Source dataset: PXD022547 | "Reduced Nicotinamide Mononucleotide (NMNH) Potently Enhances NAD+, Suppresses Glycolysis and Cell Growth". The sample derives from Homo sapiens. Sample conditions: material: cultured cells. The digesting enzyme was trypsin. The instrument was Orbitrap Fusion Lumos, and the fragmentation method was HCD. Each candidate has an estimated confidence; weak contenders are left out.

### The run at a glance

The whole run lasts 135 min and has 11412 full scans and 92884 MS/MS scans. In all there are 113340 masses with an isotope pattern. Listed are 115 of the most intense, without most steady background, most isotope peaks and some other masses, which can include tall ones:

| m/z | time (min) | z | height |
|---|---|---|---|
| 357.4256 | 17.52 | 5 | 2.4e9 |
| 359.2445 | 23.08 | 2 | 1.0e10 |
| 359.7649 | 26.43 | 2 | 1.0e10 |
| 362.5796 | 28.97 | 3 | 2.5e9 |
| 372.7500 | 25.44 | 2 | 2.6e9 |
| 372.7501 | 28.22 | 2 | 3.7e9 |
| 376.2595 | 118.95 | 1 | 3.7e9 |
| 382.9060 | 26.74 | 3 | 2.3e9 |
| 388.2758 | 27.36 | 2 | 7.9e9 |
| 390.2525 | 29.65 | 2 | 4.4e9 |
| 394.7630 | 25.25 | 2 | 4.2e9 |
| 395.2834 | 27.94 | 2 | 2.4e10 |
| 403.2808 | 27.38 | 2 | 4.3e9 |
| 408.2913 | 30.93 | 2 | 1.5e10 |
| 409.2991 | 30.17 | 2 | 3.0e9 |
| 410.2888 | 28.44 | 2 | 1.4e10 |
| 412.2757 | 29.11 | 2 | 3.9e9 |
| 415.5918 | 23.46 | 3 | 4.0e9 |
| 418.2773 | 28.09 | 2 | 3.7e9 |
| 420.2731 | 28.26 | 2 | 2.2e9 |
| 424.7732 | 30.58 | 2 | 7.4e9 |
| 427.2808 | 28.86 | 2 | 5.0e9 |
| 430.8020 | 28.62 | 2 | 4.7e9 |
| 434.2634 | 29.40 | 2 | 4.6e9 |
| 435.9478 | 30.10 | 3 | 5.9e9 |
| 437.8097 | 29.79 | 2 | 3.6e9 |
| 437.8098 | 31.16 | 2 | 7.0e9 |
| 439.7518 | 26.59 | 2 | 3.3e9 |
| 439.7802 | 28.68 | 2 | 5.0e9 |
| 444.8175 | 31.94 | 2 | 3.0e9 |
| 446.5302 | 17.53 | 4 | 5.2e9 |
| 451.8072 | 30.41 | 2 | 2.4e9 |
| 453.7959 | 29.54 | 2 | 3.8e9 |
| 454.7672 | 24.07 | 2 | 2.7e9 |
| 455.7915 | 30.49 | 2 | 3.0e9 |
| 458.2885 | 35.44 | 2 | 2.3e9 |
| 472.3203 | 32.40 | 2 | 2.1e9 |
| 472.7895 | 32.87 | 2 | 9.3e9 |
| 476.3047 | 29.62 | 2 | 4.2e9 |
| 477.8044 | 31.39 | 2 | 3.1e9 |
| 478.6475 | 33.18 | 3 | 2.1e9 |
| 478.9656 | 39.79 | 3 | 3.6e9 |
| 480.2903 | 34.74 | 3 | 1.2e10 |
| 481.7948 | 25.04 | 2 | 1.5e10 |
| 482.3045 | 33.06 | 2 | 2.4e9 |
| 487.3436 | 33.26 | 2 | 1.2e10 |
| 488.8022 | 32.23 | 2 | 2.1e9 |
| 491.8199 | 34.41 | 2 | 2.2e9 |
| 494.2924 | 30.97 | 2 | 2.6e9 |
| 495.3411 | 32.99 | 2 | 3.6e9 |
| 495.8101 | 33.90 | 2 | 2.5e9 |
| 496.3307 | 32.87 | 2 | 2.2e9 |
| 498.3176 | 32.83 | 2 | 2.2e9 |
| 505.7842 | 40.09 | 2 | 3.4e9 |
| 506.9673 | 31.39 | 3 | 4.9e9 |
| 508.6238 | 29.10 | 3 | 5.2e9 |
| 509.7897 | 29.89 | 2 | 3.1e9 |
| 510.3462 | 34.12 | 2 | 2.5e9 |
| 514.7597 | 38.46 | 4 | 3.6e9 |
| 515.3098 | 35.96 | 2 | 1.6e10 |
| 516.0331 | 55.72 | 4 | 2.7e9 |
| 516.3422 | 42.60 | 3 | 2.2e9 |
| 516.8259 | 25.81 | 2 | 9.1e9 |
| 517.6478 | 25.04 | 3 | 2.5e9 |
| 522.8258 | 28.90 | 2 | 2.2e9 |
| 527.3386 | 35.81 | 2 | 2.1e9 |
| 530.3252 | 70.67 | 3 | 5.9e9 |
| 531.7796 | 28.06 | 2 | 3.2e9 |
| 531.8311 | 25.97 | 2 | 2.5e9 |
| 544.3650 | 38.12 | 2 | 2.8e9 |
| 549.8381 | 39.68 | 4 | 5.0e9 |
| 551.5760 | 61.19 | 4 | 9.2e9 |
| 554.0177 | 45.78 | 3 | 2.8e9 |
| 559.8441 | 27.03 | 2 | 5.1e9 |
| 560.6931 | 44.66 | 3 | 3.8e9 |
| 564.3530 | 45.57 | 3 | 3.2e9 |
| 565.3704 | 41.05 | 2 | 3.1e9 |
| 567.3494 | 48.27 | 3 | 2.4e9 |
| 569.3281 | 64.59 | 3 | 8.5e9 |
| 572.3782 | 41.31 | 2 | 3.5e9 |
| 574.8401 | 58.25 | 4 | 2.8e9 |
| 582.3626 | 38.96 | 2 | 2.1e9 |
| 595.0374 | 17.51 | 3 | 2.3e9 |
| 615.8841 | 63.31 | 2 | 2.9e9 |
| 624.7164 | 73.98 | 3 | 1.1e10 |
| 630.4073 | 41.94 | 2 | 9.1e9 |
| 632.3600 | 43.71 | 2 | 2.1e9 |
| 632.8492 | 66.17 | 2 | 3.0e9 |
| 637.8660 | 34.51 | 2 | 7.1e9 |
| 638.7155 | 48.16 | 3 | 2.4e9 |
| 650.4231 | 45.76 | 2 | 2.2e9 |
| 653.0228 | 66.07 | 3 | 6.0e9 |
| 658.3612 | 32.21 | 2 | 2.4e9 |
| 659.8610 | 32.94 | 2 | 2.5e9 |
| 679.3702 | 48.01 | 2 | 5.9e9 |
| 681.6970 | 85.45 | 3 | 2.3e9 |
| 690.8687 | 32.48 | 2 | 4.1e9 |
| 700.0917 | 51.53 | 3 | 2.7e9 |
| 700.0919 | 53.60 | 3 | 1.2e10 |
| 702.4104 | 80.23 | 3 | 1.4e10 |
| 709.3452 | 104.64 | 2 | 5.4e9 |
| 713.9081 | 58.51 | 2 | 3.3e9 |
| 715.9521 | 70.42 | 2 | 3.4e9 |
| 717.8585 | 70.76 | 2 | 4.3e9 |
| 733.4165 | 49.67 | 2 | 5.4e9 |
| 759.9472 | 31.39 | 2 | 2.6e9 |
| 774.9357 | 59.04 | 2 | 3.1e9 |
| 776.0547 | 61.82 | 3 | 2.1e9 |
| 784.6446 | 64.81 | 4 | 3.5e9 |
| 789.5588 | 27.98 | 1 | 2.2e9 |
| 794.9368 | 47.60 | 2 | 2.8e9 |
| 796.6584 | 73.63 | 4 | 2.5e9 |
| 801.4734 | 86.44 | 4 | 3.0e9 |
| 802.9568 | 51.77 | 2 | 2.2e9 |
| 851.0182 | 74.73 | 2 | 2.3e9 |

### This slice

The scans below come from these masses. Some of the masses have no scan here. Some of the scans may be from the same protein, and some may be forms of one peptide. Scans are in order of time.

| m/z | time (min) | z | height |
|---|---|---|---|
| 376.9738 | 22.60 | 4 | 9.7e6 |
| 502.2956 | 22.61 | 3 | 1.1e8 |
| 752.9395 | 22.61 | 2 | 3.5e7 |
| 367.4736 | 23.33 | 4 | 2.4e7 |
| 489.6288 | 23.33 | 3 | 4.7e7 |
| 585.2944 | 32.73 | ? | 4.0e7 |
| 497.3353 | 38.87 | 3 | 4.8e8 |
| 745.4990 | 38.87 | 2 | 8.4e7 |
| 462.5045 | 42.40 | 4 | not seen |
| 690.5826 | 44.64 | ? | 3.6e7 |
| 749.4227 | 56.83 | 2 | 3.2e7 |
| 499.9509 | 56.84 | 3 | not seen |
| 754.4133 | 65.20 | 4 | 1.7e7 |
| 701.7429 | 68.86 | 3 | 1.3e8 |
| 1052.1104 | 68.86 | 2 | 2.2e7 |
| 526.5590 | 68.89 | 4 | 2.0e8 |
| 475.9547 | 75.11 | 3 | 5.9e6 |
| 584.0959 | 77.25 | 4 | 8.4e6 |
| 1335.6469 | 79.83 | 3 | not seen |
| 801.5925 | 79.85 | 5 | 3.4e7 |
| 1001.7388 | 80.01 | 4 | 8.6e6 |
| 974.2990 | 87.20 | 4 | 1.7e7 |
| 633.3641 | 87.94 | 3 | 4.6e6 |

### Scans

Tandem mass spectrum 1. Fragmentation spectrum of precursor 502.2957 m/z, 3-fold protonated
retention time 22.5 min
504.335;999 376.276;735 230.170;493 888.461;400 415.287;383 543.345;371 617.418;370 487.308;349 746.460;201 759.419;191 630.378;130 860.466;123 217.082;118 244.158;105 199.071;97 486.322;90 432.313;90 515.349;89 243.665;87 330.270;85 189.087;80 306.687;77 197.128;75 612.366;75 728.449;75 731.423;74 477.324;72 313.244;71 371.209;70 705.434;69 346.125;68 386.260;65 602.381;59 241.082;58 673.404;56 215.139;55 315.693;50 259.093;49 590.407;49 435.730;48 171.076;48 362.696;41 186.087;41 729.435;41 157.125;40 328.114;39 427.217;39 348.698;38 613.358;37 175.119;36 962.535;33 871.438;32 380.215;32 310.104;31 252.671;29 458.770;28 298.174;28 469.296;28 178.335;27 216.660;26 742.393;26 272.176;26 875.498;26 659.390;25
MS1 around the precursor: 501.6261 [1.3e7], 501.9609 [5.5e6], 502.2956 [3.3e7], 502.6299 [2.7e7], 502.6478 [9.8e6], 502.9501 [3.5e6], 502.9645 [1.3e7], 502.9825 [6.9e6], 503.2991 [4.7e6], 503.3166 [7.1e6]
Top hit: K(+229.16)GQSEEIQK(+229.16) (85%) / (+229.16)-KGQSEEIQK(+229.16) (10%)
Fragment assignments for the first candidate:
m/z 504.34: y2
m/z 376.28: y1
m/z 230.17: cleaved tag
m/z 888.46: b6
m/z 415.29: b2
m/z 543.35: b3
m/z 617.42: y3
m/z 487.31: y2-NH3
m/z 746.46: y4
m/z 759.42: b5
m/z 630.38: b4
m/z 860.47: a6
m/z 217.08: int(SE)
m/z 244.16: y2-NH3^2
m/z 199.07: int(SE-H2O)
m/z 486.32: y2-H2O
m/z 515.35: a3
m/z 330.27: a1
m/z 189.09: int(SE-CO)
m/z 306.69: b4-H2O^2
m/z 612.37: b4-H2O
m/z 728.45: y4-H2O
m/z 731.42: a5
m/z 371.21: b5-H2O^2
m/z 346.13: int(SEE)
m/z 602.38: a4
m/z 241.08: int(EE-H2O)
m/z 315.69: b4^2
m/z 259.09: int(EE)
m/z 435.73: b6-H2O^2
m/z 186.09: int(GQ)
m/z 729.44: y4-NH3
m/z 328.11: int(SEE-H2O)
m/z 962.54: y6
m/z 871.44: b6-NH3
m/z 380.22: b5^2
m/z 252.67: y2^2
m/z 742.39: b5-NH3
m/z 272.18: b3^2
m/z 875.50: y5

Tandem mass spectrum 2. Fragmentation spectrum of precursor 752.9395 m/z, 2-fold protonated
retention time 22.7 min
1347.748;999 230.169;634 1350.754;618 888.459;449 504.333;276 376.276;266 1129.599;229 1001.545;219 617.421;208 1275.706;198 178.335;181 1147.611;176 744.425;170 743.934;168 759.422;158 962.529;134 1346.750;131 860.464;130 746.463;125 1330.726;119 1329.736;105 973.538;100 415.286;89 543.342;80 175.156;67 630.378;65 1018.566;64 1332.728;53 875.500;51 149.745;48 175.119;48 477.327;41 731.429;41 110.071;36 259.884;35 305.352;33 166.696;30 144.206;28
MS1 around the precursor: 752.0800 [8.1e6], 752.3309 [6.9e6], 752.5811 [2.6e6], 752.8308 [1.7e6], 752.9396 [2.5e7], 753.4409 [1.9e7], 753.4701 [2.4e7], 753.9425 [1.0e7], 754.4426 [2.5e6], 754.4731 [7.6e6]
The same neutral mass as scan 1, at another charge and at about the same time. The peaks in common include scan 1's b5, b6, y1, y2, y3, y4, y5 and y6.
Top hit: K(+229.16)GQSEEIQK(+229.16) (75%) / (+229.16)-KGQSEEIQK(+229.16) (25%)
Fragment assignments for the first candidate:
m/z 230.17: cleaved tag
m/z 888.46: b6
m/z 504.33: y2
m/z 376.28: y1
m/z 1129.60: b8
m/z 1001.55: b7
m/z 617.42: y3
m/z 1147.61: y8
m/z 744.43: prec-NH3^2
m/z 743.93: prec-H2O^2
m/z 759.42: b5
m/z 962.53: y6
m/z 860.46: a6
m/z 746.46: y4
m/z 415.29: b2
m/z 543.34: b3
m/z 630.38: b4
m/z 875.50: y5
m/z 731.43: a5

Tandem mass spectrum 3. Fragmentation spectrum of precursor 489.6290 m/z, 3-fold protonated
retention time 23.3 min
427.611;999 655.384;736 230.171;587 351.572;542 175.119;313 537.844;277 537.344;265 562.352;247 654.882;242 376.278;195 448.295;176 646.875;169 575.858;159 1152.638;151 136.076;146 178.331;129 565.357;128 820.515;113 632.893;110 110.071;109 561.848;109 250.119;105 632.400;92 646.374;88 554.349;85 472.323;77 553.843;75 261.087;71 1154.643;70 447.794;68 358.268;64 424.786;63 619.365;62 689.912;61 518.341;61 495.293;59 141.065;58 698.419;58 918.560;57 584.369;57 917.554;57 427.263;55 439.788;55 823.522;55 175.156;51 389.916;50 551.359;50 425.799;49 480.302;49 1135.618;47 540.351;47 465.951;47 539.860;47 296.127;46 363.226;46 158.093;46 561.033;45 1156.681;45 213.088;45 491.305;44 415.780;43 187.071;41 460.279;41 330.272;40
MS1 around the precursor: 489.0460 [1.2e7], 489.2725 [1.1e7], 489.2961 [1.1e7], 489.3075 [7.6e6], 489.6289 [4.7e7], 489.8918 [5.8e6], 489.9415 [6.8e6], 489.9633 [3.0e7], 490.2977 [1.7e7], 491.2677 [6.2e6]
Top hit: ADIDK(+229.16)K(+229.16)YR (95%)
Fragment assignments:
m/z 427.61: y6^3
m/z 230.17: cleaved tag
m/z 175.12: y1
m/z 646.88: b7^2
m/z 575.86: y5-NH3^2
m/z 136.08: imm. Y
m/z 565.36: b6^2
m/z 632.40: y6-NH3^2
m/z 689.91: y7-NH3^2
m/z 518.34: y4-NH3^2
m/z 698.42: y7^2
m/z 584.37: y5^2
m/z 389.92: y5^3
m/z 465.95: y7^3
m/z 158.09: y1-NH3
m/z 187.07: b2

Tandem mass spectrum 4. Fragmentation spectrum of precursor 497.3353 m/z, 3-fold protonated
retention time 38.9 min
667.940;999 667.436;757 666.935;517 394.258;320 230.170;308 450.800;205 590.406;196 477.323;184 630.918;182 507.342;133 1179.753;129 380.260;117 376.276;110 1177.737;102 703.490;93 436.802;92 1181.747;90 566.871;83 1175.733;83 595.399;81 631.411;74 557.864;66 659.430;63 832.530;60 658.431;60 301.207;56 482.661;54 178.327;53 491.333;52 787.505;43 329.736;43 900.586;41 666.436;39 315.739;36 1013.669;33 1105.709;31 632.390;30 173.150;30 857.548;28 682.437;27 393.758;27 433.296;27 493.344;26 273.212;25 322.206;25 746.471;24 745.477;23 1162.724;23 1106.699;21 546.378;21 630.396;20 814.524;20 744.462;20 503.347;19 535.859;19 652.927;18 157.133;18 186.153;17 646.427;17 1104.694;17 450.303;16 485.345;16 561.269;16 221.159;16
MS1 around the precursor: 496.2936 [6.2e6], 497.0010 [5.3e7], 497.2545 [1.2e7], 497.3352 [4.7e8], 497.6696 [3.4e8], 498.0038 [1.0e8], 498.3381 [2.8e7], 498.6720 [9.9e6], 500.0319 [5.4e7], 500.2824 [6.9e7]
Top hit: (+229.16)-AK(+229.16)EILTK(+229.16) (99%)
Fragment assignments:
m/z 394.26: b3^2
m/z 230.17: cleaved tag
m/z 450.80: b4^2
m/z 590.41: y3
m/z 477.32: y2
m/z 507.34: b5^2
m/z 376.28: y1
m/z 703.49: y4
m/z 595.40: y6^2
m/z 557.86: b6^2
m/z 832.53: y5
m/z 301.21: b1
m/z 491.33: prec-H2O^3
m/z 787.51: b3
m/z 329.74: b2^2
m/z 900.59: b4
m/z 1013.67: b5
m/z 273.21: a1
m/z 814.52: y5-H2O

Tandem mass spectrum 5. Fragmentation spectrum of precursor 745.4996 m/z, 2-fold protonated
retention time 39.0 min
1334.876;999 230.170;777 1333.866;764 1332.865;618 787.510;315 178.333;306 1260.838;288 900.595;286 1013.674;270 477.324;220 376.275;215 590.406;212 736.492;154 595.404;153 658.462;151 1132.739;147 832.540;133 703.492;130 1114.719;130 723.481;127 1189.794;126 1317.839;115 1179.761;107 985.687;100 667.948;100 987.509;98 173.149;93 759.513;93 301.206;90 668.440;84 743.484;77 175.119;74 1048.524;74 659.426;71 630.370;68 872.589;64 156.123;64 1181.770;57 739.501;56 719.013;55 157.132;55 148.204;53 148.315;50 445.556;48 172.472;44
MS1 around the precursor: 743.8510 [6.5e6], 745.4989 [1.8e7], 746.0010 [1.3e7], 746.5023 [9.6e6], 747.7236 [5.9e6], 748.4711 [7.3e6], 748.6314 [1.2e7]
The same neutral mass as scan 4, at another charge and at about the same time. Shared peaks include scan 4's b4, b5, y1, y2, y3, y4, y5 and y6^2.
Top hit: (+229.16)-AK(+229.16)EILTK(+229.16) (99%)
Fragment assignments:
m/z 230.17: cleaved tag
m/z 787.51: b3
m/z 900.60: b4
m/z 1013.67: b5
m/z 477.32: y2
m/z 376.28: y1
m/z 590.41: y3
m/z 736.49: prec-H2O^2
m/z 595.40: y6^2
m/z 658.46: b2
m/z 832.54: y5
m/z 703.49: y4
m/z 1114.72: b6
m/z 1189.79: y6
m/z 985.69: a5
m/z 759.51: a3
m/z 301.21: b1

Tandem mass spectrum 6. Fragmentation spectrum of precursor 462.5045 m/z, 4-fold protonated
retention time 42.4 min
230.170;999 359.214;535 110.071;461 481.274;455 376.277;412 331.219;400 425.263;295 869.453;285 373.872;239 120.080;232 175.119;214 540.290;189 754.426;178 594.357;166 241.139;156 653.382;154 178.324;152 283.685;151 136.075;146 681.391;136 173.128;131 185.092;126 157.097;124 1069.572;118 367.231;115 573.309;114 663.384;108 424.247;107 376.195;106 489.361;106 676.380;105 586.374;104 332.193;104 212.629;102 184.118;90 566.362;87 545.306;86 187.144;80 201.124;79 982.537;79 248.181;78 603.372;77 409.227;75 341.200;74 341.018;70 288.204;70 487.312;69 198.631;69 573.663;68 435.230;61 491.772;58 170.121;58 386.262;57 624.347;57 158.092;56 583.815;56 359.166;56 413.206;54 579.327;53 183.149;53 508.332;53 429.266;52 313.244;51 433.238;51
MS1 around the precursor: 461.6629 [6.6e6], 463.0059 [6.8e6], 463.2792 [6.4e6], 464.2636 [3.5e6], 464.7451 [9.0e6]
Top hit: (+229.16)-HGGLSPSIDTLDHIR (99%)
Fragment assignments:
m/z 230.17: cleaved tag
m/z 110.07: imm. H
m/z 481.27: b3
m/z 425.26: y3
m/z 869.45: y7
m/z 175.12: y1
m/z 540.29: y4
m/z 754.43: y6
m/z 594.36: b4
m/z 241.14: b3^2
m/z 653.38: y5
m/z 681.39: b5
m/z 173.13: int(LS-CO)
m/z 185.09: int(SP)
m/z 157.10: int(SP-CO)
m/z 1069.57: y9
m/z 367.23: b1
m/z 663.38: b5-H2O
m/z 424.25: b2
m/z 332.19: b5-H2O^2
m/z 212.63: b2^2
m/z 184.12: b1^2
m/z 566.36: a4
m/z 201.12: int(LS)
m/z 982.54: y8
m/z 341.20: b5^2
m/z 288.20: y2
m/z 435.23: y7^2
m/z 491.77: y8^2
m/z 158.09: y1-NH3
m/z 583.82: y10^2
m/z 413.21: int(PSID)
m/z 433.24: b7^2

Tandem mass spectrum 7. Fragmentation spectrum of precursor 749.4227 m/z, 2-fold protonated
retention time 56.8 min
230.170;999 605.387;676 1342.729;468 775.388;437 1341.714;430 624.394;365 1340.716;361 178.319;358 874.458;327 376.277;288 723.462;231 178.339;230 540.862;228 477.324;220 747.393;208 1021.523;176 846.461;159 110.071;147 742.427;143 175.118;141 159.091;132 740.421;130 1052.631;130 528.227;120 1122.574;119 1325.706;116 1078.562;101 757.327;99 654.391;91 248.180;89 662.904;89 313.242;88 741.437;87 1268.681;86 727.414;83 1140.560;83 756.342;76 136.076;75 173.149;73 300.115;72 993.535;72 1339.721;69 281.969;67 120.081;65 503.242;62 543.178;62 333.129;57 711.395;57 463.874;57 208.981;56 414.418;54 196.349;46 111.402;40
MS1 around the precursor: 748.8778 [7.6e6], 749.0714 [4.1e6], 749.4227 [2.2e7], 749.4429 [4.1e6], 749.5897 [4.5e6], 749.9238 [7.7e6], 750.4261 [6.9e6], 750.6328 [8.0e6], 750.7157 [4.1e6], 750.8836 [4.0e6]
Top hit: (+42.01)-MDEK(+229.16)VFTK(+229.16) (99%)
Fragment assignments:
m/z 230.17: cleaved tag
m/z 605.39: y6^2
m/z 775.39: b4
m/z 624.39: y3
m/z 874.46: b5
m/z 376.28: y1
m/z 723.46: y4
m/z 540.86: y5^2
m/z 477.32: y2
m/z 747.39: a4
m/z 1021.52: b6
m/z 846.46: a5
m/z 740.42: prec-H2O^2
m/z 1122.57: b7
m/z 654.39: y7-NH3^2
m/z 662.90: y7^2
m/z 993.54: a6
m/z 120.08: imm. F

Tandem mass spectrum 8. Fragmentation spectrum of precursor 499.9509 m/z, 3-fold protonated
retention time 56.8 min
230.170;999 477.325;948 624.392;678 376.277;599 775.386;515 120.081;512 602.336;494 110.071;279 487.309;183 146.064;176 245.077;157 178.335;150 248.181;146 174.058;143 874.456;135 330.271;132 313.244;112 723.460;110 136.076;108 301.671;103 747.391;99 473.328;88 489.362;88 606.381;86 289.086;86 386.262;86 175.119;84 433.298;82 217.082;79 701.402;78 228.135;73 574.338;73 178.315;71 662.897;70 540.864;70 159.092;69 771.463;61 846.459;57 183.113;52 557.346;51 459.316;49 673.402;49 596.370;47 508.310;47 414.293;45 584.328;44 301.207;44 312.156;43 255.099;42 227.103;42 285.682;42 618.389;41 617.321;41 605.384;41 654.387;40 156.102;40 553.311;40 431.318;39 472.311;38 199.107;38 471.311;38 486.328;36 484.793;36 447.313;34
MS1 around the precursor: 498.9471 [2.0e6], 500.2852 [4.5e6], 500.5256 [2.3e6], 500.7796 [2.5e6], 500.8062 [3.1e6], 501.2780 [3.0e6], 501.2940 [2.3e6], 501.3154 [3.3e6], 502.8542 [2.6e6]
Same neutral mass as scan 7, in a different charge state and at about the same time. Recurring here: scan 7's b5, y1, y2, y3, y4, y5^2, y6^2 and y7^2.
Top hit: (+42.01)-MDEK(+229.16)VFTK(+229.16) (99%)
Fragment assignments:
m/z 230.17: cleaved tag
m/z 477.33: y2
m/z 624.39: y3
m/z 376.28: y1
m/z 775.39: b4
m/z 120.08: imm. F
m/z 602.34: int(DEK(+229.16))
m/z 487.31: int(EK(+229.16))
m/z 146.06: a1
m/z 245.08: int(DE)
m/z 174.06: b1
m/z 874.46: b5
m/z 723.46: y4
m/z 747.39: a4
m/z 606.38: y3-H2O
m/z 289.09: b2
m/z 217.08: int(DE-CO)
m/z 701.40: int(DEK(+229.16)V)
m/z 662.90: y7^2
m/z 540.86: y5^2
m/z 846.46: a5
m/z 459.32: y2-H2O
m/z 584.33: int(DEK(+229.16)-H2O)
m/z 605.38: y6^2
m/z 654.39: y7-NH3^2

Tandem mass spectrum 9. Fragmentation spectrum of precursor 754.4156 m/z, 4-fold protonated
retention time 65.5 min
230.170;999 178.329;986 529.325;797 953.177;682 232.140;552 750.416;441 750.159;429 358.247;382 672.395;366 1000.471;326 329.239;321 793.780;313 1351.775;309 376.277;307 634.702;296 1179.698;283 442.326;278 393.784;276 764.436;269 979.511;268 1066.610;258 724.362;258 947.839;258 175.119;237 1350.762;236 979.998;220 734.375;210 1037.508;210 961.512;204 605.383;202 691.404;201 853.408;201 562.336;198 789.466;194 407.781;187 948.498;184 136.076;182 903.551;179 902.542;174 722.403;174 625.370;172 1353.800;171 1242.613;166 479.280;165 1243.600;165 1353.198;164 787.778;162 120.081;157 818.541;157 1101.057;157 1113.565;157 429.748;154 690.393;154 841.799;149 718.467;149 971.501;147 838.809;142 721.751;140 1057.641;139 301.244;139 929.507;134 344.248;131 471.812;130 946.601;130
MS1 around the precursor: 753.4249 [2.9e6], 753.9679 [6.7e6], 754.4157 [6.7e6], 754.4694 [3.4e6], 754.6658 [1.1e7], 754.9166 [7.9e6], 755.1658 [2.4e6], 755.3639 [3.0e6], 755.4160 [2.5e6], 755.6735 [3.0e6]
Top hit: (+229.16)-K(+229.16)QVQDQTEK(+229.16)ELFESYIEGR (99%)
Fragment assignments:
m/z 230.17: cleaved tag
m/z 529.33: b5^2
m/z 232.14: y2
m/z 750.42: prec-NH3^4 M+1
m/z 750.16: prec-NH3^4
m/z 358.25: b2^2
m/z 672.40: b11^3
m/z 1000.47: y8
m/z 634.70: b10^3
m/z 764.44: b13^3
m/z 979.51: y14^2
m/z 724.36: y6
m/z 175.12: y1
m/z 734.38: y16^3
m/z 853.41: y7
m/z 407.78: b3^2
m/z 136.08: imm. Y
m/z 1242.61: y10
m/z 120.08: imm. F
m/z 1101.06: y16^2
m/z 1113.57: y9
m/z 1057.64: b5
m/z 471.81: b4^2

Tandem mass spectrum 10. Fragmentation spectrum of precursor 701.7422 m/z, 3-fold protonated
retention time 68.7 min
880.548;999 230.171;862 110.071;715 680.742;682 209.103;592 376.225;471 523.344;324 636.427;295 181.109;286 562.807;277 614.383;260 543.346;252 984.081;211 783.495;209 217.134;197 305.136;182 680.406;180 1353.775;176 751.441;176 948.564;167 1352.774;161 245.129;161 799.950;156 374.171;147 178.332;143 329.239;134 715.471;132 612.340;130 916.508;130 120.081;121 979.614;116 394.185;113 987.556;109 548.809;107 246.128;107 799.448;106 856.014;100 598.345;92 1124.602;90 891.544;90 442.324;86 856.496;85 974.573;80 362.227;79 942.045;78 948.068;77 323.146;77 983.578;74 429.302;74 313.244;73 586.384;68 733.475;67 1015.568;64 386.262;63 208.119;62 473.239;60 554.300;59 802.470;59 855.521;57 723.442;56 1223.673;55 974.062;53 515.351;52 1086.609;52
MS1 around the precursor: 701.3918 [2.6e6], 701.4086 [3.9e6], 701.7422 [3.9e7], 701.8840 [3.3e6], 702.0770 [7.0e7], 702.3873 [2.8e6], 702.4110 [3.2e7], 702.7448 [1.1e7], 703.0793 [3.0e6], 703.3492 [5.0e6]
Top hit: HANAK(+229.16)PFEVPFLK(+229.16)F (99%)
Fragment assignments:
m/z 880.55: y5
m/z 230.17: cleaved tag
m/z 110.07: imm. H
m/z 209.10: b2
m/z 376.23: b5^2
m/z 523.34: y2
m/z 636.43: y3
m/z 181.11: a2
m/z 562.81: b8^2
m/z 614.38: int(ANAK(+229.16))
m/z 543.35: int(NAK(+229.16))
m/z 783.50: y4
m/z 217.13: int(PF-CO)
m/z 305.14: b3-H2O
m/z 1353.78: y9 M+1
m/z 751.44: b5
m/z 948.56: y12^2 M+1
m/z 1352.77: y9
m/z 245.13: int(PF)
m/z 374.17: int(PFE)
m/z 715.47: int(PFLK(+229.16))
m/z 612.34: b9^2
m/z 120.08: imm. F
m/z 979.61: y6
m/z 394.19: b4
m/z 1124.60: b8
m/z 974.57: y13-H2O^2
m/z 948.07: y12^2
m/z 323.15: b3
m/z 983.58: y13^2
m/z 429.30: int(AK(+229.16))
m/z 473.24: int(PFEV)
m/z 554.30: b8-NH3^2
m/z 855.52: y10^2
m/z 723.44: a5
m/z 1223.67: b9

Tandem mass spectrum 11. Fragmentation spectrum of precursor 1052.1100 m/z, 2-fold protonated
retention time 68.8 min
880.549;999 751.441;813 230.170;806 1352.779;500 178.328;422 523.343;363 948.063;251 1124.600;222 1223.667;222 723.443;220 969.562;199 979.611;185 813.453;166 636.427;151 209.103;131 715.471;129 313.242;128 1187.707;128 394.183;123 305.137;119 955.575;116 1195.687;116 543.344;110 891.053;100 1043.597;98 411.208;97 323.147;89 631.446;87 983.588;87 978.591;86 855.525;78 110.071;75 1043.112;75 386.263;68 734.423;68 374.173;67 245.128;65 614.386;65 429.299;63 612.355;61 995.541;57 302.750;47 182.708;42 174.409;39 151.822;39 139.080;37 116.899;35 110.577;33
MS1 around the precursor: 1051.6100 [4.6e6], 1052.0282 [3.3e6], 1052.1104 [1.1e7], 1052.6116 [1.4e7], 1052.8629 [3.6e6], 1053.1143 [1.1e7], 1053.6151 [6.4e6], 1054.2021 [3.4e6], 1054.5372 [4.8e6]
Same neutral mass as scan 10, at another charge and at about the same time. Recurring here: scan 10's y2, y3, y5, y6, y9, y10^2, y12^2 and y13^2.
Top hit: HANAK(+229.16)PFEVPFLK(+229.16)F (99%)
Fragment assignments:
m/z 880.55: y5
m/z 751.44: b5
m/z 230.17: cleaved tag
m/z 1352.78: y9
m/z 523.34: y2
m/z 948.06: y12^2
m/z 1124.60: b8
m/z 1223.67: b9
m/z 723.44: a5
m/z 969.56: b13^2
m/z 979.61: y6
m/z 636.43: y3
m/z 209.10: b2
m/z 715.47: int(PFLK(+229.16))
m/z 394.18: b4
m/z 305.14: b3-H2O
m/z 543.34: int(NAK(+229.16))
m/z 891.05: y11^2
m/z 1043.60: prec-NH3^2
m/z 323.15: b3
m/z 983.59: y13^2
m/z 855.53: y10^2
m/z 110.07: imm. H
m/z 1043.11: prec-H2O^2
m/z 734.42: b5-NH3
m/z 374.17: int(PFE)
m/z 245.13: int(PF)
m/z 614.39: int(ANAK(+229.16))
m/z 429.30: int(AK(+229.16))

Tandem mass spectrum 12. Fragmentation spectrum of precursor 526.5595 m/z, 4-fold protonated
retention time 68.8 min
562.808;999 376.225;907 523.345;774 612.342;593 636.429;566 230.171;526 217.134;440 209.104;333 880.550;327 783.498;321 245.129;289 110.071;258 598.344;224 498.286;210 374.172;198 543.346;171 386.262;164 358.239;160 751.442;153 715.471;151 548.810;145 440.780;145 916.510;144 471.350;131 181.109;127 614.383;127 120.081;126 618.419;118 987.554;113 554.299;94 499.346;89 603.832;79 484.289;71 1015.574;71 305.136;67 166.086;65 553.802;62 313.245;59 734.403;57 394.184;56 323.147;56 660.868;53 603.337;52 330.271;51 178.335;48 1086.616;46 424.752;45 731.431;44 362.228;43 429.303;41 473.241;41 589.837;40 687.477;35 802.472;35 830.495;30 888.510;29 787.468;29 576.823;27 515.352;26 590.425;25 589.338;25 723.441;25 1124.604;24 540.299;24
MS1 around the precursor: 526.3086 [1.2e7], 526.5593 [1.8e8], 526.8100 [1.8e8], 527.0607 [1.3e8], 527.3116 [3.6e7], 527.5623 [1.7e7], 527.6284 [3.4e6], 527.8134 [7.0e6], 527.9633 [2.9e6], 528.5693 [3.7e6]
Same neutral mass as scan 11, in a different charge state and at about the same time. Shared peaks include that scan's b2, b3, b4, b5, b8, y2, y3 and y5.
Top hit: HANAK(+229.16)PFEVPFLK(+229.16)F (99%)
Fragment assignments:
m/z 562.81: b8^2
m/z 376.23: b5^2
m/z 523.35: y2
m/z 612.34: b9^2
m/z 636.43: y3
m/z 230.17: cleaved tag
m/z 217.13: int(PF-CO)
m/z 209.10: b2
m/z 880.55: y5
m/z 783.50: y4
m/z 245.13: int(PF)
m/z 110.07: imm. H
m/z 498.29: b7^2
m/z 374.17: int(PFE)
m/z 543.35: int(NAK(+229.16))
m/z 751.44: b5
m/z 715.47: int(PFLK(+229.16))
m/z 440.78: y5^2
m/z 471.35: int(LK(+229.16))
m/z 181.11: a2
m/z 614.38: int(ANAK(+229.16))
m/z 120.08: imm. F
m/z 618.42: y3-H2O
m/z 554.30: b8-NH3^2
m/z 603.83: b9-NH3^2
m/z 305.14: b3-H2O
m/z 166.09: y1
m/z 553.80: b8-H2O^2
m/z 734.40: b11^2
m/z 394.18: b4
m/z 323.15: b3
m/z 660.87: b10^2
m/z 603.34: b9-H2O^2
m/z 424.75: b6^2
m/z 731.43: int(K(+229.16)PFE)
m/z 429.30: int(AK(+229.16))
m/z 473.24: int(PFEV)
m/z 1124.60: b8

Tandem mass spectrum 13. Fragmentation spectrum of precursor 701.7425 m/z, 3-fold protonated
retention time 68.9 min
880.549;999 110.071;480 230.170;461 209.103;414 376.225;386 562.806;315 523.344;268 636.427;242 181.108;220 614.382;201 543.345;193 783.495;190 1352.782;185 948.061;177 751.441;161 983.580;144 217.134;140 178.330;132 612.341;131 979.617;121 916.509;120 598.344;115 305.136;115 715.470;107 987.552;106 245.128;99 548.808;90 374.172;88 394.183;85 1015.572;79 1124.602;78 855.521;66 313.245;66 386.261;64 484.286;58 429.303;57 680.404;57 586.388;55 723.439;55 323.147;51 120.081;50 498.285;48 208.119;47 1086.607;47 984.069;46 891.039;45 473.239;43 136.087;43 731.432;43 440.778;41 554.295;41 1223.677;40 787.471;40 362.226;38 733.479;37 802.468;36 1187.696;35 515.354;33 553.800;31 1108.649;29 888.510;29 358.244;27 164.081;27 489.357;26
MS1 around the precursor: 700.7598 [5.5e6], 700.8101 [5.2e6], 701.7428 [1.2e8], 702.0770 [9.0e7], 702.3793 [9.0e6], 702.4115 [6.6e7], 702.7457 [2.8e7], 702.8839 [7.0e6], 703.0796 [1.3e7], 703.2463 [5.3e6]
Same neutral mass as scan 11, at another charge and at about the same time. The peaks in common include scan 11's y3, y5, y6, y9, y10^2, y11^2, y12^2 and y13^2.
Top hit: HANAK(+229.16)PFEVPFLK(+229.16)F (99%)
Fragment assignments:
m/z 880.55: y5
m/z 110.07: imm. H
m/z 230.17: cleaved tag
m/z 209.10: b2
m/z 376.23: b5^2
m/z 562.81: b8^2
m/z 523.34: y2
m/z 636.43: y3
m/z 181.11: a2
m/z 614.38: int(ANAK(+229.16))
m/z 543.35: int(NAK(+229.16))
m/z 783.50: y4
m/z 1352.78: y9
m/z 948.06: y12^2
m/z 751.44: b5
m/z 983.58: y13^2
m/z 217.13: int(PF-CO)
m/z 612.34: b9^2
m/z 979.62: y6
m/z 305.14: b3-H2O
m/z 715.47: int(PFLK(+229.16))
m/z 245.13: int(PF)
m/z 374.17: int(PFE)
m/z 394.18: b4
m/z 1124.60: b8
m/z 855.52: y10^2
m/z 429.30: int(AK(+229.16))
m/z 323.15: b3
m/z 120.08: imm. F
m/z 498.29: b7^2
m/z 891.04: y11^2
m/z 473.24: int(PFEV)
m/z 731.43: int(K(+229.16)PFE)
m/z 440.78: y5^2
m/z 554.30: b8-NH3^2
m/z 1223.68: b9
m/z 553.80: b8-H2O^2
m/z 1108.65: y7

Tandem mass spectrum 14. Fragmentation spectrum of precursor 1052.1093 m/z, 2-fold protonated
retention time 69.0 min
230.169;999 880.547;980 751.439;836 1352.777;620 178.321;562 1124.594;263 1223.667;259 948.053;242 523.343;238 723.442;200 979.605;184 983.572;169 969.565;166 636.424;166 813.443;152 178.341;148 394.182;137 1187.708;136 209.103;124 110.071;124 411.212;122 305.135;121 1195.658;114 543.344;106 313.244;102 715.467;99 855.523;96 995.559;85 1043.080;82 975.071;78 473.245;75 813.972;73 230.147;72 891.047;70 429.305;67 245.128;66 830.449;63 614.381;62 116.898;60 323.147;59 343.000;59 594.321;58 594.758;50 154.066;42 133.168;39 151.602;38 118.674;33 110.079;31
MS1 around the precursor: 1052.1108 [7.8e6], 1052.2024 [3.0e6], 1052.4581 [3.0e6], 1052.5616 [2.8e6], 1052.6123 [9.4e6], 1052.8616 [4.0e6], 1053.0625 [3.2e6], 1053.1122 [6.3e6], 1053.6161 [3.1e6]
Same neutral mass as scan 10, at another charge and at about the same time. The peaks in common include that scan's y2, y3, y5, y6, y9, y10^2, y12^2 and y13^2.
Top hit: HANAK(+229.16)PFEVPFLK(+229.16)F (99%)
Fragment assignments:
m/z 230.17: cleaved tag
m/z 880.55: y5
m/z 751.44: b5
m/z 1352.78: y9
m/z 1124.59: b8
m/z 1223.67: b9
m/z 948.05: y12^2
m/z 523.34: y2
m/z 723.44: a5
m/z 979.61: y6
m/z 983.57: y13^2
m/z 969.57: b13^2
m/z 636.42: y3
m/z 394.18: b4
m/z 209.10: b2
m/z 110.07: imm. H
m/z 305.14: b3-H2O
m/z 543.34: int(NAK(+229.16))
m/z 715.47: int(PFLK(+229.16))
m/z 855.52: y10^2
m/z 995.56: b7
m/z 975.07: y13-NH3^2
m/z 891.05: y11^2
m/z 245.13: int(PF)
m/z 614.38: int(ANAK(+229.16))
m/z 323.15: b3

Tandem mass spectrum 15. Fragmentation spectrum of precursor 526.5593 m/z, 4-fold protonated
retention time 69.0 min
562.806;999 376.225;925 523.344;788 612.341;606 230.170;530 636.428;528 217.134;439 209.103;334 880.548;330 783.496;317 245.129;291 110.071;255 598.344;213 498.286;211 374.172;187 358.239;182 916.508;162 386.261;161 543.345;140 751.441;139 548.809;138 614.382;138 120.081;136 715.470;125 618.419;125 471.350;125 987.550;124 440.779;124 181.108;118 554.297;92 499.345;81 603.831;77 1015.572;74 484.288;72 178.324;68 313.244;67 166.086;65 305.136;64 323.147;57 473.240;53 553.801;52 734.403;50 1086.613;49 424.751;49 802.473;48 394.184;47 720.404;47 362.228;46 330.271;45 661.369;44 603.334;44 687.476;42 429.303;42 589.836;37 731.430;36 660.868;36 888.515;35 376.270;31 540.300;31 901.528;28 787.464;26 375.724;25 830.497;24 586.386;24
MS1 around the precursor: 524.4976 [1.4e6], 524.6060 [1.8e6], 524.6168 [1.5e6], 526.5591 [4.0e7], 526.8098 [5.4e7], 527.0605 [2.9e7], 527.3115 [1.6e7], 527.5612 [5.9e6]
Same precursor as scan 12 and at about the same time. Shared peaks include scan 12's b10^2, b11^2, y1, y2, y3, y4, y5 and y5^2.
Top hit: HANAK(+229.16)PFEVPFLK(+229.16)F (99%)
Fragment assignments:
m/z 562.81: b8^2
m/z 376.23: b5^2
m/z 523.34: y2
m/z 612.34: b9^2
m/z 230.17: cleaved tag
m/z 636.43: y3
m/z 217.13: int(PF-CO)
m/z 209.10: b2
m/z 880.55: y5
m/z 783.50: y4
m/z 245.13: int(PF)
m/z 110.07: imm. H
m/z 498.29: b7^2
m/z 374.17: int(PFE)
m/z 543.35: int(NAK(+229.16))
m/z 751.44: b5
m/z 614.38: int(ANAK(+229.16))
m/z 120.08: imm. F
m/z 715.47: int(PFLK(+229.16))
m/z 618.42: y3-H2O
m/z 471.35: int(LK(+229.16))
m/z 440.78: y5^2
m/z 181.11: a2
m/z 554.30: b8-NH3^2
m/z 603.83: b9-NH3^2
m/z 166.09: y1
m/z 305.14: b3-H2O
m/z 323.15: b3
m/z 473.24: int(PFEV)
m/z 553.80: b8-H2O^2
m/z 734.40: b11^2
m/z 424.75: b6^2
m/z 394.18: b4
m/z 661.37: b10^2 M+1
m/z 603.33: b9-H2O^2
m/z 429.30: int(AK(+229.16))
m/z 731.43: int(K(+229.16)PFE)
m/z 660.87: b10^2

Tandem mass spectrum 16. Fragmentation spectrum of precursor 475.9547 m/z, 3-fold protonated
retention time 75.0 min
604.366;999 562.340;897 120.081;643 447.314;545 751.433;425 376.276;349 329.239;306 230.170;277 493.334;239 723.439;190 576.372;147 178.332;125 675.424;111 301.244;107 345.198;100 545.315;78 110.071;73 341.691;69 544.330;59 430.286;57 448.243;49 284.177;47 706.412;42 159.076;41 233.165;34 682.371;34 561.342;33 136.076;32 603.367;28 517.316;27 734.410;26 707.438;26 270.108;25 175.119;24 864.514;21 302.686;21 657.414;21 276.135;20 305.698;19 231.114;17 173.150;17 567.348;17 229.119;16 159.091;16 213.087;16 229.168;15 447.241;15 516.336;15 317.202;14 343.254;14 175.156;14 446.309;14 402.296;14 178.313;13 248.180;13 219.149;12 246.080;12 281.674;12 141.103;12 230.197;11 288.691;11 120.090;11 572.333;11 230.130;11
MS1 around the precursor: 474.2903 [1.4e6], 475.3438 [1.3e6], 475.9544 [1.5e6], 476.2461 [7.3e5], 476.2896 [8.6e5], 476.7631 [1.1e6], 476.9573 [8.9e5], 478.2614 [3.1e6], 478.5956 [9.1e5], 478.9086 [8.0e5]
Top hit: (+229.16)-VFQFLN(+0.98)AK(+229.16) (99%)
Fragment assignments:
m/z 604.37: b3
m/z 562.34: y3
m/z 120.08: imm. F
m/z 447.31: y2
m/z 751.43: b4
m/z 376.28: y1
m/z 329.24: b1
m/z 230.17: cleaved tag
m/z 723.44: a4
m/z 576.37: a3
m/z 675.42: y4
m/z 301.24: a1
m/z 545.32: y3-NH3
m/z 544.33: y3-H2O
m/z 430.29: y2-NH3
m/z 734.41: b4-NH3
m/z 864.51: b5
m/z 657.41: y4-H2O
m/z 276.14: int(FQ)
m/z 229.12: int(LN(+0.98))
m/z 281.67: y3^2

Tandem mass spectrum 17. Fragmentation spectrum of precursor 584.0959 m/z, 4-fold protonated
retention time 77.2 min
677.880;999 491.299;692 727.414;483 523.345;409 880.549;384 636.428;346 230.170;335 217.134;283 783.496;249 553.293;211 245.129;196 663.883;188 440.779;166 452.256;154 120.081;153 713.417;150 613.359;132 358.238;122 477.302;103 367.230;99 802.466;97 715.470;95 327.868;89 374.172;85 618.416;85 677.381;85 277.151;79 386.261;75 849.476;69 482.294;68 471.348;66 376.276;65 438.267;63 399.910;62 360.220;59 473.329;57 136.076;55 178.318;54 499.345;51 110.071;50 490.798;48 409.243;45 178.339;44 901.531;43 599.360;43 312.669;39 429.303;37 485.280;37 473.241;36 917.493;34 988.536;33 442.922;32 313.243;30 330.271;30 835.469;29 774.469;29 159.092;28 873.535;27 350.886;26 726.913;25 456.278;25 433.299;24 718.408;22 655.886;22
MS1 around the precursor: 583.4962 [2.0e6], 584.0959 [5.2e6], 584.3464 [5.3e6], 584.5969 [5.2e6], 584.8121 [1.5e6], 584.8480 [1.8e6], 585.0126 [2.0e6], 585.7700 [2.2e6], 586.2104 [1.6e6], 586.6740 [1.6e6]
Compared with scan 12, this peptide measures about 230.15 Da heavier. Recurring here: scan 12's y2, y3, y4, y5 and y5^2. Shifted by that mass, divided by the ion's charge: scan 12's b3 to 553.29, b5^2 to 491.30, b7^2 to 613.36, b8^2 to 677.88, b9^2 to 727.41.
Top hit: (+229.16)-HAN(+0.98)AK(+229.16)PFEVPFLK(+229.16)F (99%)
Fragment assignments:
m/z 677.88: b8^2
m/z 491.30: b5^2
m/z 727.41: b9^2
m/z 523.35: y2
m/z 880.55: y5
m/z 636.43: y3
m/z 230.17: cleaved tag
m/z 217.13: int(PF-CO)
m/z 783.50: y4
m/z 553.29: b3
m/z 245.13: int(PF)
m/z 440.78: y5^2
m/z 452.26: b8^3
m/z 120.08: imm. F
m/z 613.36: b7^2
m/z 367.23: b1
m/z 715.47: int(PFLK(+229.16))
m/z 327.87: b5^3
m/z 374.17: int(PFE)
m/z 618.42: y3-H2O
m/z 277.15: b3^2
m/z 849.48: b11^2
m/z 482.29: b5-H2O^2
m/z 471.35: int(LK(+229.16))
m/z 438.27: b2
m/z 360.22: b6^3
m/z 110.07: imm. H
m/z 409.24: b7^3
m/z 312.67: b4^2
m/z 429.30: int(AK(+229.16))
m/z 485.28: b9^3
m/z 473.24: int(PFEV)
m/z 718.41: b9-H2O^2

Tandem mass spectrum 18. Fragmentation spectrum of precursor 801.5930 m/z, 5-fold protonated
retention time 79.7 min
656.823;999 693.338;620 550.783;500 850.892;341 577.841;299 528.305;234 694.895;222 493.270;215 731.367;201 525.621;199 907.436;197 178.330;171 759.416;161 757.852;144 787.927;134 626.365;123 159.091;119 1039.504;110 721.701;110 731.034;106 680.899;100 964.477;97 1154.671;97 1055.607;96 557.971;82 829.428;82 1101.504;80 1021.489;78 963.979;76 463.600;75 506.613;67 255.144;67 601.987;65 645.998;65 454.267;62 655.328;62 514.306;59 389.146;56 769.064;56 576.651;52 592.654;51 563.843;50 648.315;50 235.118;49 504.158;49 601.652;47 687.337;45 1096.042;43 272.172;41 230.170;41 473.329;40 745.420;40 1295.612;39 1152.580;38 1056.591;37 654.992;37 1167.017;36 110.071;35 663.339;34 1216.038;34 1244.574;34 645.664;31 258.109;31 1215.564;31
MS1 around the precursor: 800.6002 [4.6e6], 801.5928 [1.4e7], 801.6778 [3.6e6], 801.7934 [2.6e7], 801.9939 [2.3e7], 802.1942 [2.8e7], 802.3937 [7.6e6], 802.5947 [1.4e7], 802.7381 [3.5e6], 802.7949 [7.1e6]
Top hit: (+229.16)-ALDRLQEVPHEGPMC(+57.02)DLLWSDPDDRGGWGISPR (99%)
Fragment assignments:
m/z 656.82: y12^2
m/z 693.34: b16^3
m/z 550.78: y10^2
m/z 850.89: y15^2
m/z 577.84: b8^2
m/z 528.31: b7^2
m/z 694.90: b10^2
m/z 493.27: y9^2
m/z 731.37: b17^3 M+1
m/z 525.62: b12^3
m/z 907.44: y16^2
m/z 759.42: b11^2
m/z 757.85: y14^2
m/z 787.93: b12^2
m/z 626.37: b9^2
m/z 159.09: imm. W
m/z 1039.50: b16^2
m/z 731.03: b17^3
m/z 964.48: y17^2 M+1
m/z 1154.67: b8
m/z 1055.61: b7
m/z 557.97: b13^3
m/z 829.43: y8
m/z 1101.50: y19^2
m/z 1021.49: y18^2
m/z 963.98: y17^2
m/z 463.60: b10^3
m/z 506.61: b11^3
m/z 255.14: y2-NH3
m/z 601.99: b14^3 M+1
m/z 655.33: b15^3 M+1
m/z 389.15: int(C(+57.02)DL)
m/z 648.32: y12-NH3^2
m/z 235.12: int(PH)
m/z 504.16: int(PMC(+57.02)D)
m/z 601.65: b14^3
m/z 1096.04: b17^2
m/z 272.17: y2
m/z 230.17: cleaved tag
m/z 1295.61: y12-NH3
m/z 1152.58: b18^2
m/z 654.99: b15^3
m/z 1167.02: y20^2
m/z 110.07: imm. H
m/z 258.11: int(QE)

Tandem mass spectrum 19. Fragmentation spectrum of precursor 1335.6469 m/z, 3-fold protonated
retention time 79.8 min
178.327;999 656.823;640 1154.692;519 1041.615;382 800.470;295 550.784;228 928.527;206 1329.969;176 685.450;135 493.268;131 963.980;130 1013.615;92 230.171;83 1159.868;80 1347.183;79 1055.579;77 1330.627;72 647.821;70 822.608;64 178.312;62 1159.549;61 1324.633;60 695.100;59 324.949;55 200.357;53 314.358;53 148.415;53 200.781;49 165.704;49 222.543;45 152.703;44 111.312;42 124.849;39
Top hit: (+229.16)-ALDRLQEVPHEGPMC(+57.02)DLLWSDPDDRGGWGISPR picked at isotope +1 (55%)
Fragment assignments:
m/z 656.82: y12^2
m/z 550.78: y10^2
m/z 493.27: y9^2
m/z 963.98: y17^2
m/z 230.17: cleaved tag
m/z 647.82: y12-H2O^2

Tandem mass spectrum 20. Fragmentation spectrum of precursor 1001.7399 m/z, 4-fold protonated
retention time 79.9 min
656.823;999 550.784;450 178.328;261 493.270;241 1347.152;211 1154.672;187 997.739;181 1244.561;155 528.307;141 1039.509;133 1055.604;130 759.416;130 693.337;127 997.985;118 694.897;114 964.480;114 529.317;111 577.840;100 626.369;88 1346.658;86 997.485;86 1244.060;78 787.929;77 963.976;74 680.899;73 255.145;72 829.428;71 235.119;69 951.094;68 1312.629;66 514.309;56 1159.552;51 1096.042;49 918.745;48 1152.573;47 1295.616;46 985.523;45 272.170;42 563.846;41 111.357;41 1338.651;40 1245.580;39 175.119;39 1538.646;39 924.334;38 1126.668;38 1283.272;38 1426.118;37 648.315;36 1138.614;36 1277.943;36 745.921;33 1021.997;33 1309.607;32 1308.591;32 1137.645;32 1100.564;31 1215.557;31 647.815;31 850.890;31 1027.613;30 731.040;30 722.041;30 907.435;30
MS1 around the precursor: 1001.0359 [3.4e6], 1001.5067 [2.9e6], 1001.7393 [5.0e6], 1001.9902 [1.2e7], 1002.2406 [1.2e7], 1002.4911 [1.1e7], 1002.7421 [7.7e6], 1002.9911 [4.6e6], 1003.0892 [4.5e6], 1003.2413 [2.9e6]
The same neutral mass as scan 18, in a different charge state and at about the same time. Recurring here: scan 18's y2, y8, y9^2, y10^2, y12^2, y15^2, y16^2 and y17^2.
Top hit: (+229.16)-ALDRLQEVPHEGPMC(+57.02)DLLWSDPDDRGGWGISPR (99%)
Fragment assignments:
m/z 656.82: y12^2
m/z 550.78: y10^2
m/z 493.27: y9^2
m/z 1347.15: b21^2 M+1
m/z 1154.67: b8
m/z 997.74: prec-NH3^4 M+1
m/z 1244.56: y22^2 M+1
m/z 528.31: b7^2
m/z 1039.51: b16^2
m/z 1055.60: b7
m/z 759.42: b11^2
m/z 693.34: b16^3
m/z 997.99: prec-NH3^4 M+2
m/z 694.90: b10^2
m/z 964.48: y17^2 M+1
m/z 529.32: b3
m/z 577.84: b8^2
m/z 626.37: b9^2
m/z 1346.66: b21^2
m/z 997.49: prec-NH3^4
m/z 1244.06: y22^2
m/z 787.93: b12^2
m/z 963.98: y17^2
m/z 255.15: y2-NH3
m/z 829.43: y8
m/z 235.12: int(PH)
m/z 1312.63: y12
m/z 1096.04: b17^2
m/z 1152.57: b18^2
m/z 1295.62: y12-NH3
m/z 985.52: y9
m/z 272.17: y2
m/z 175.12: y1
m/z 648.32: y12-NH3^2
m/z 1308.59: y23^2
m/z 1137.65: b8-NH3
m/z 1100.56: y10
m/z 1215.56: y21^2
m/z 647.82: y12-H2O^2
m/z 850.89: y15^2
m/z 1027.61: a7
m/z 731.04: b17^3
m/z 907.44: y16^2

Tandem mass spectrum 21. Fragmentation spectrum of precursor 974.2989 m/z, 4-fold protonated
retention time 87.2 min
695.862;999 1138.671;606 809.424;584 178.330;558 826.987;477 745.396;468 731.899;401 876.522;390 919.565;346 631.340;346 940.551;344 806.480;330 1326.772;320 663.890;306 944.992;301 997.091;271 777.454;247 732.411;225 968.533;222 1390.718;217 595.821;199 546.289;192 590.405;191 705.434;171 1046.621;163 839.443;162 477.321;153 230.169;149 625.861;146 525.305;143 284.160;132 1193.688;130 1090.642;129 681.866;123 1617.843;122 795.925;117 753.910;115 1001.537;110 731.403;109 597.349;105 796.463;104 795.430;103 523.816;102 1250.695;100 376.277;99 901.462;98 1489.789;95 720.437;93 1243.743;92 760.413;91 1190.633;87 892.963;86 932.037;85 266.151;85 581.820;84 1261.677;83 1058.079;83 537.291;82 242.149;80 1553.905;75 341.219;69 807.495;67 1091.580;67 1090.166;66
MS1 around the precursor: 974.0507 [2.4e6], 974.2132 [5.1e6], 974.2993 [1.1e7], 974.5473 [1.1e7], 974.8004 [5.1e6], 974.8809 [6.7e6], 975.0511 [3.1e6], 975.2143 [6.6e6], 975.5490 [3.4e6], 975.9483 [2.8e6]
Top hit: (+229.16)-RETWTTSVAEVQPSVLQVVNLPLVERPVC(+57.02)K(+229.16) picked at isotope +1 (99%)
Fragment assignments:
m/z 695.86: b10^2
m/z 1138.67: y18^2
m/z 809.42: b12^2
m/z 826.99: y12^2
m/z 745.40: b11^2
m/z 876.52: y13^2
m/z 631.34: b9^2
m/z 940.55: y14^2
m/z 1326.77: y9
m/z 663.89: y9^2
m/z 997.09: y15^2
m/z 777.45: y11^2
m/z 1390.72: b10
m/z 595.82: b8^2
m/z 546.29: b7^2
m/z 1046.62: y16^2
m/z 230.17: cleaved tag
m/z 525.31: int(PSVLQ)
m/z 284.16: int(PSV)
m/z 1193.69: y19-H2O^2
m/z 1617.84: b12
m/z 376.28: y1
m/z 901.46: b14^2
m/z 1489.79: b11
m/z 720.44: y10^2
m/z 1190.63: b8
m/z 892.96: b14-NH3^2
m/z 932.04: y14-NH3^2
m/z 266.15: int(PSV-H2O)
m/z 1261.68: b9
m/z 242.15: int(LQ)
m/z 1553.91: y11
m/z 341.22: int(VLQ)
m/z 1091.58: b7

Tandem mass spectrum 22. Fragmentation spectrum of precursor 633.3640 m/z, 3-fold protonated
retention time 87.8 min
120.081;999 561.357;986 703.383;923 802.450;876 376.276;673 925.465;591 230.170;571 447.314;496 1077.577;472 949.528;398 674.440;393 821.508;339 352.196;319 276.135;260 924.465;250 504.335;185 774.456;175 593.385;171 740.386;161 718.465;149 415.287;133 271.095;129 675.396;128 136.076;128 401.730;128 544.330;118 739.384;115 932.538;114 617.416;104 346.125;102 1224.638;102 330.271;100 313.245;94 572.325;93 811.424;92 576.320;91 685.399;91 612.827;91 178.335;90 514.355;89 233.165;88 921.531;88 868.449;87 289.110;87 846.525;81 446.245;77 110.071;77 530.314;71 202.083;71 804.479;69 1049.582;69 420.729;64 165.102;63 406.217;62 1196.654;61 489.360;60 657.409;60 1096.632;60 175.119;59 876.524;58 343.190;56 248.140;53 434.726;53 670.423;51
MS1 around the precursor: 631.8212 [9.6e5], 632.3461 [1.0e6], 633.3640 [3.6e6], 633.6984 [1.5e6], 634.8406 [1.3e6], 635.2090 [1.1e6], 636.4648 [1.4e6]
Top hit: (+229.16)-TDGK(+72.02)VFQFLNAK(+229.16) (75%)
Fragment assignments:
m/z 120.08: imm. F
m/z 561.36: y3
m/z 703.38: b4
m/z 802.45: b5
m/z 376.28: y1
m/z 230.17: cleaved tag
m/z 447.31: y2
m/z 1077.58: b7
m/z 949.53: b6
m/z 674.44: y4
m/z 821.51: y5
m/z 352.20: b4^2
m/z 276.14: int(FQ)
m/z 774.46: a5
m/z 401.73: b5^2
m/z 544.33: y3-NH3
m/z 932.54: y6-NH3
m/z 1224.64: b8
m/z 612.83: b8^2
m/z 921.53: a6
m/z 446.25: b2
m/z 804.48: y5-NH3
m/z 1049.58: a7
m/z 1196.65: a8
m/z 657.41: y4-NH3
m/z 1096.63: y7
m/z 343.19: b4-H2O^2
m/z 248.14: int(FQ-CO)

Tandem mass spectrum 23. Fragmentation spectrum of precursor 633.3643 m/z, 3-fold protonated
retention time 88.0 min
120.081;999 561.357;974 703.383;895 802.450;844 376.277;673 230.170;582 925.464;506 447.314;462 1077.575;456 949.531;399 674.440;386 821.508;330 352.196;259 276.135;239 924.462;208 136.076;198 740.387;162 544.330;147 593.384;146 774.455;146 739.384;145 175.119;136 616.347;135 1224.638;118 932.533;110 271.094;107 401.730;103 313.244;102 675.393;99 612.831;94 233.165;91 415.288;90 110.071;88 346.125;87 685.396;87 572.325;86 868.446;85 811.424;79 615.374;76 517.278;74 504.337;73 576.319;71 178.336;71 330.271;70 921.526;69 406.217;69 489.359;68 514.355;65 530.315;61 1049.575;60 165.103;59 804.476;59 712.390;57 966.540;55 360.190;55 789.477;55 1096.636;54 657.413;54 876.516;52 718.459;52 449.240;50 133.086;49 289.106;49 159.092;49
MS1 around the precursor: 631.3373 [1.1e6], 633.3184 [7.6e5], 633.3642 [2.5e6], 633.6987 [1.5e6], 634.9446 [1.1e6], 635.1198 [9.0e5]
Top hit: (+229.16)-TDGK(+72.02)VFQFLNAK(+229.16) (75%)
Fragment assignments:
m/z 120.08: imm. F
m/z 561.36: y3
m/z 703.38: b4
m/z 802.45: b5
m/z 376.28: y1
m/z 230.17: cleaved tag
m/z 447.31: y2
m/z 1077.58: b7
m/z 949.53: b6
m/z 674.44: y4
m/z 821.51: y5
m/z 352.20: b4^2
m/z 276.14: int(FQ)
m/z 544.33: y3-NH3
m/z 774.46: a5
m/z 1224.64: b8
m/z 932.53: y6-NH3
m/z 401.73: b5^2
m/z 675.39: a4
m/z 612.83: b8^2
m/z 921.53: a6
m/z 804.48: y5-NH3
m/z 1096.64: y7
m/z 657.41: y4-NH3

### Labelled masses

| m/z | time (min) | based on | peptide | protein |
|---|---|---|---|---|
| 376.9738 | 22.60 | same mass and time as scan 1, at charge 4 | K(+229.16)GQSEEIQK(+229.16) (site uncertain) | RPL24 |
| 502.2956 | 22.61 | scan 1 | K(+229.16)GQSEEIQK(+229.16) (site uncertain) | RPL24 |
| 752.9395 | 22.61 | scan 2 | K(+229.16)GQSEEIQK(+229.16) (site uncertain) | RPL24 |
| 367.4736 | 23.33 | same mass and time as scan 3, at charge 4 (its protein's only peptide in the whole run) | ADIDK(+229.16)K(+229.16)YR | LAMP1 (rests on one peptide) |
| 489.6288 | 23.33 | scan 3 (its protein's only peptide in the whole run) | ADIDK(+229.16)K(+229.16)YR | LAMP1 (rests on one peptide) |
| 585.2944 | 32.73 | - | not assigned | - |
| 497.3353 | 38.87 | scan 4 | (+229.16)-AK(+229.16)EILTK(+229.16) | PPP2CA (or a close relative) |
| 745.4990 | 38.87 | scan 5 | (+229.16)-AK(+229.16)EILTK(+229.16) | PPP2CA (or a close relative) |
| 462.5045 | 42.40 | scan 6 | (+229.16)-HGGLSPSIDTLDHIR | PPP2CA (or a close relative) |
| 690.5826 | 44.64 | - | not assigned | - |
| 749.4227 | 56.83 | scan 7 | (+42.01)-MDEK(+229.16)VFTK(+229.16) | PPP2CA |
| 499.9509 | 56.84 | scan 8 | (+42.01)-MDEK(+229.16)VFTK(+229.16) | PPP2CA |
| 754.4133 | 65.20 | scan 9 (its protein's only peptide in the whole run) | (+229.16)-K(+229.16)QVQDQTEK(+229.16)ELFESYIEGR | F2 of Bos taurus, a contaminant (rests on one peptide) |
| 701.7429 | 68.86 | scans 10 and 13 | HANAK(+229.16)PFEVPFLK(+229.16)F | NUDT5 |
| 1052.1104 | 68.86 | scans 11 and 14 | HANAK(+229.16)PFEVPFLK(+229.16)F | NUDT5 |
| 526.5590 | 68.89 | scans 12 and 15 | HANAK(+229.16)PFEVPFLK(+229.16)F | NUDT5 |
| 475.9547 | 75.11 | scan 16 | (+229.16)-VFQFLN(+0.98)AK(+229.16) | RPL24 |
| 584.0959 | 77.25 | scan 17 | (+229.16)-HAN(+0.98)AK(+229.16)PFEVPFLK(+229.16)F | NUDT5 |
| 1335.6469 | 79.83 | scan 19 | (+229.16)-ALDRLQEVPHEGPMC(+57.02)DLLWSDPDDRGGWGISPR picked at isotope +1 (uncertain) | PPP2CA (or a close relative), if the peptide is right |
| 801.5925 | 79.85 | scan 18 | (+229.16)-ALDRLQEVPHEGPMC(+57.02)DLLWSDPDDRGGWGISPR | PPP2CA (or a close relative) |
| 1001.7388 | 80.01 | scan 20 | (+229.16)-ALDRLQEVPHEGPMC(+57.02)DLLWSDPDDRGGWGISPR | PPP2CA (or a close relative) |
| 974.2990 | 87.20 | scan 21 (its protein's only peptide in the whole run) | (+229.16)-RETWTTSVAEVQPSVLQVVNLPLVERPVC(+57.02)K(+229.16) picked at isotope +1 | F2 of Bos taurus, a contaminant (rests on one peptide) |
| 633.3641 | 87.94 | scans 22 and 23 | (+229.16)-TDGK(+72.02)VFQFLNAK(+229.16) (uncertain) | RPL24, if the peptide is right |

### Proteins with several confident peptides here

- Scans 1, 2 and 16: 2 peptides of Large ribosomal subunit protein eL24 (RPL24, P83731). These scans cover residues 28-35 and 61-69 of its 157 residues. Scans 22 and 23 may belong here too.
- Scans 4, 5, 6, 7, 8, 18 and 20: 4 peptides of Serine/threonine-protein phosphatase 2A catalytic subunit alpha isoform (PPP2CA, P67775). These scans cover residues 1-8, 35-41 and 167-214 of its 309 residues. 3 of the peptides could also come from a close relative. Scan 19 may belong here too.
- Scans 9 and 21: 2 peptides of Prothrombin (F2, P00735, Bos taurus), a common contaminant. These scans cover residues 348-366 and 511-540 of its 625 residues.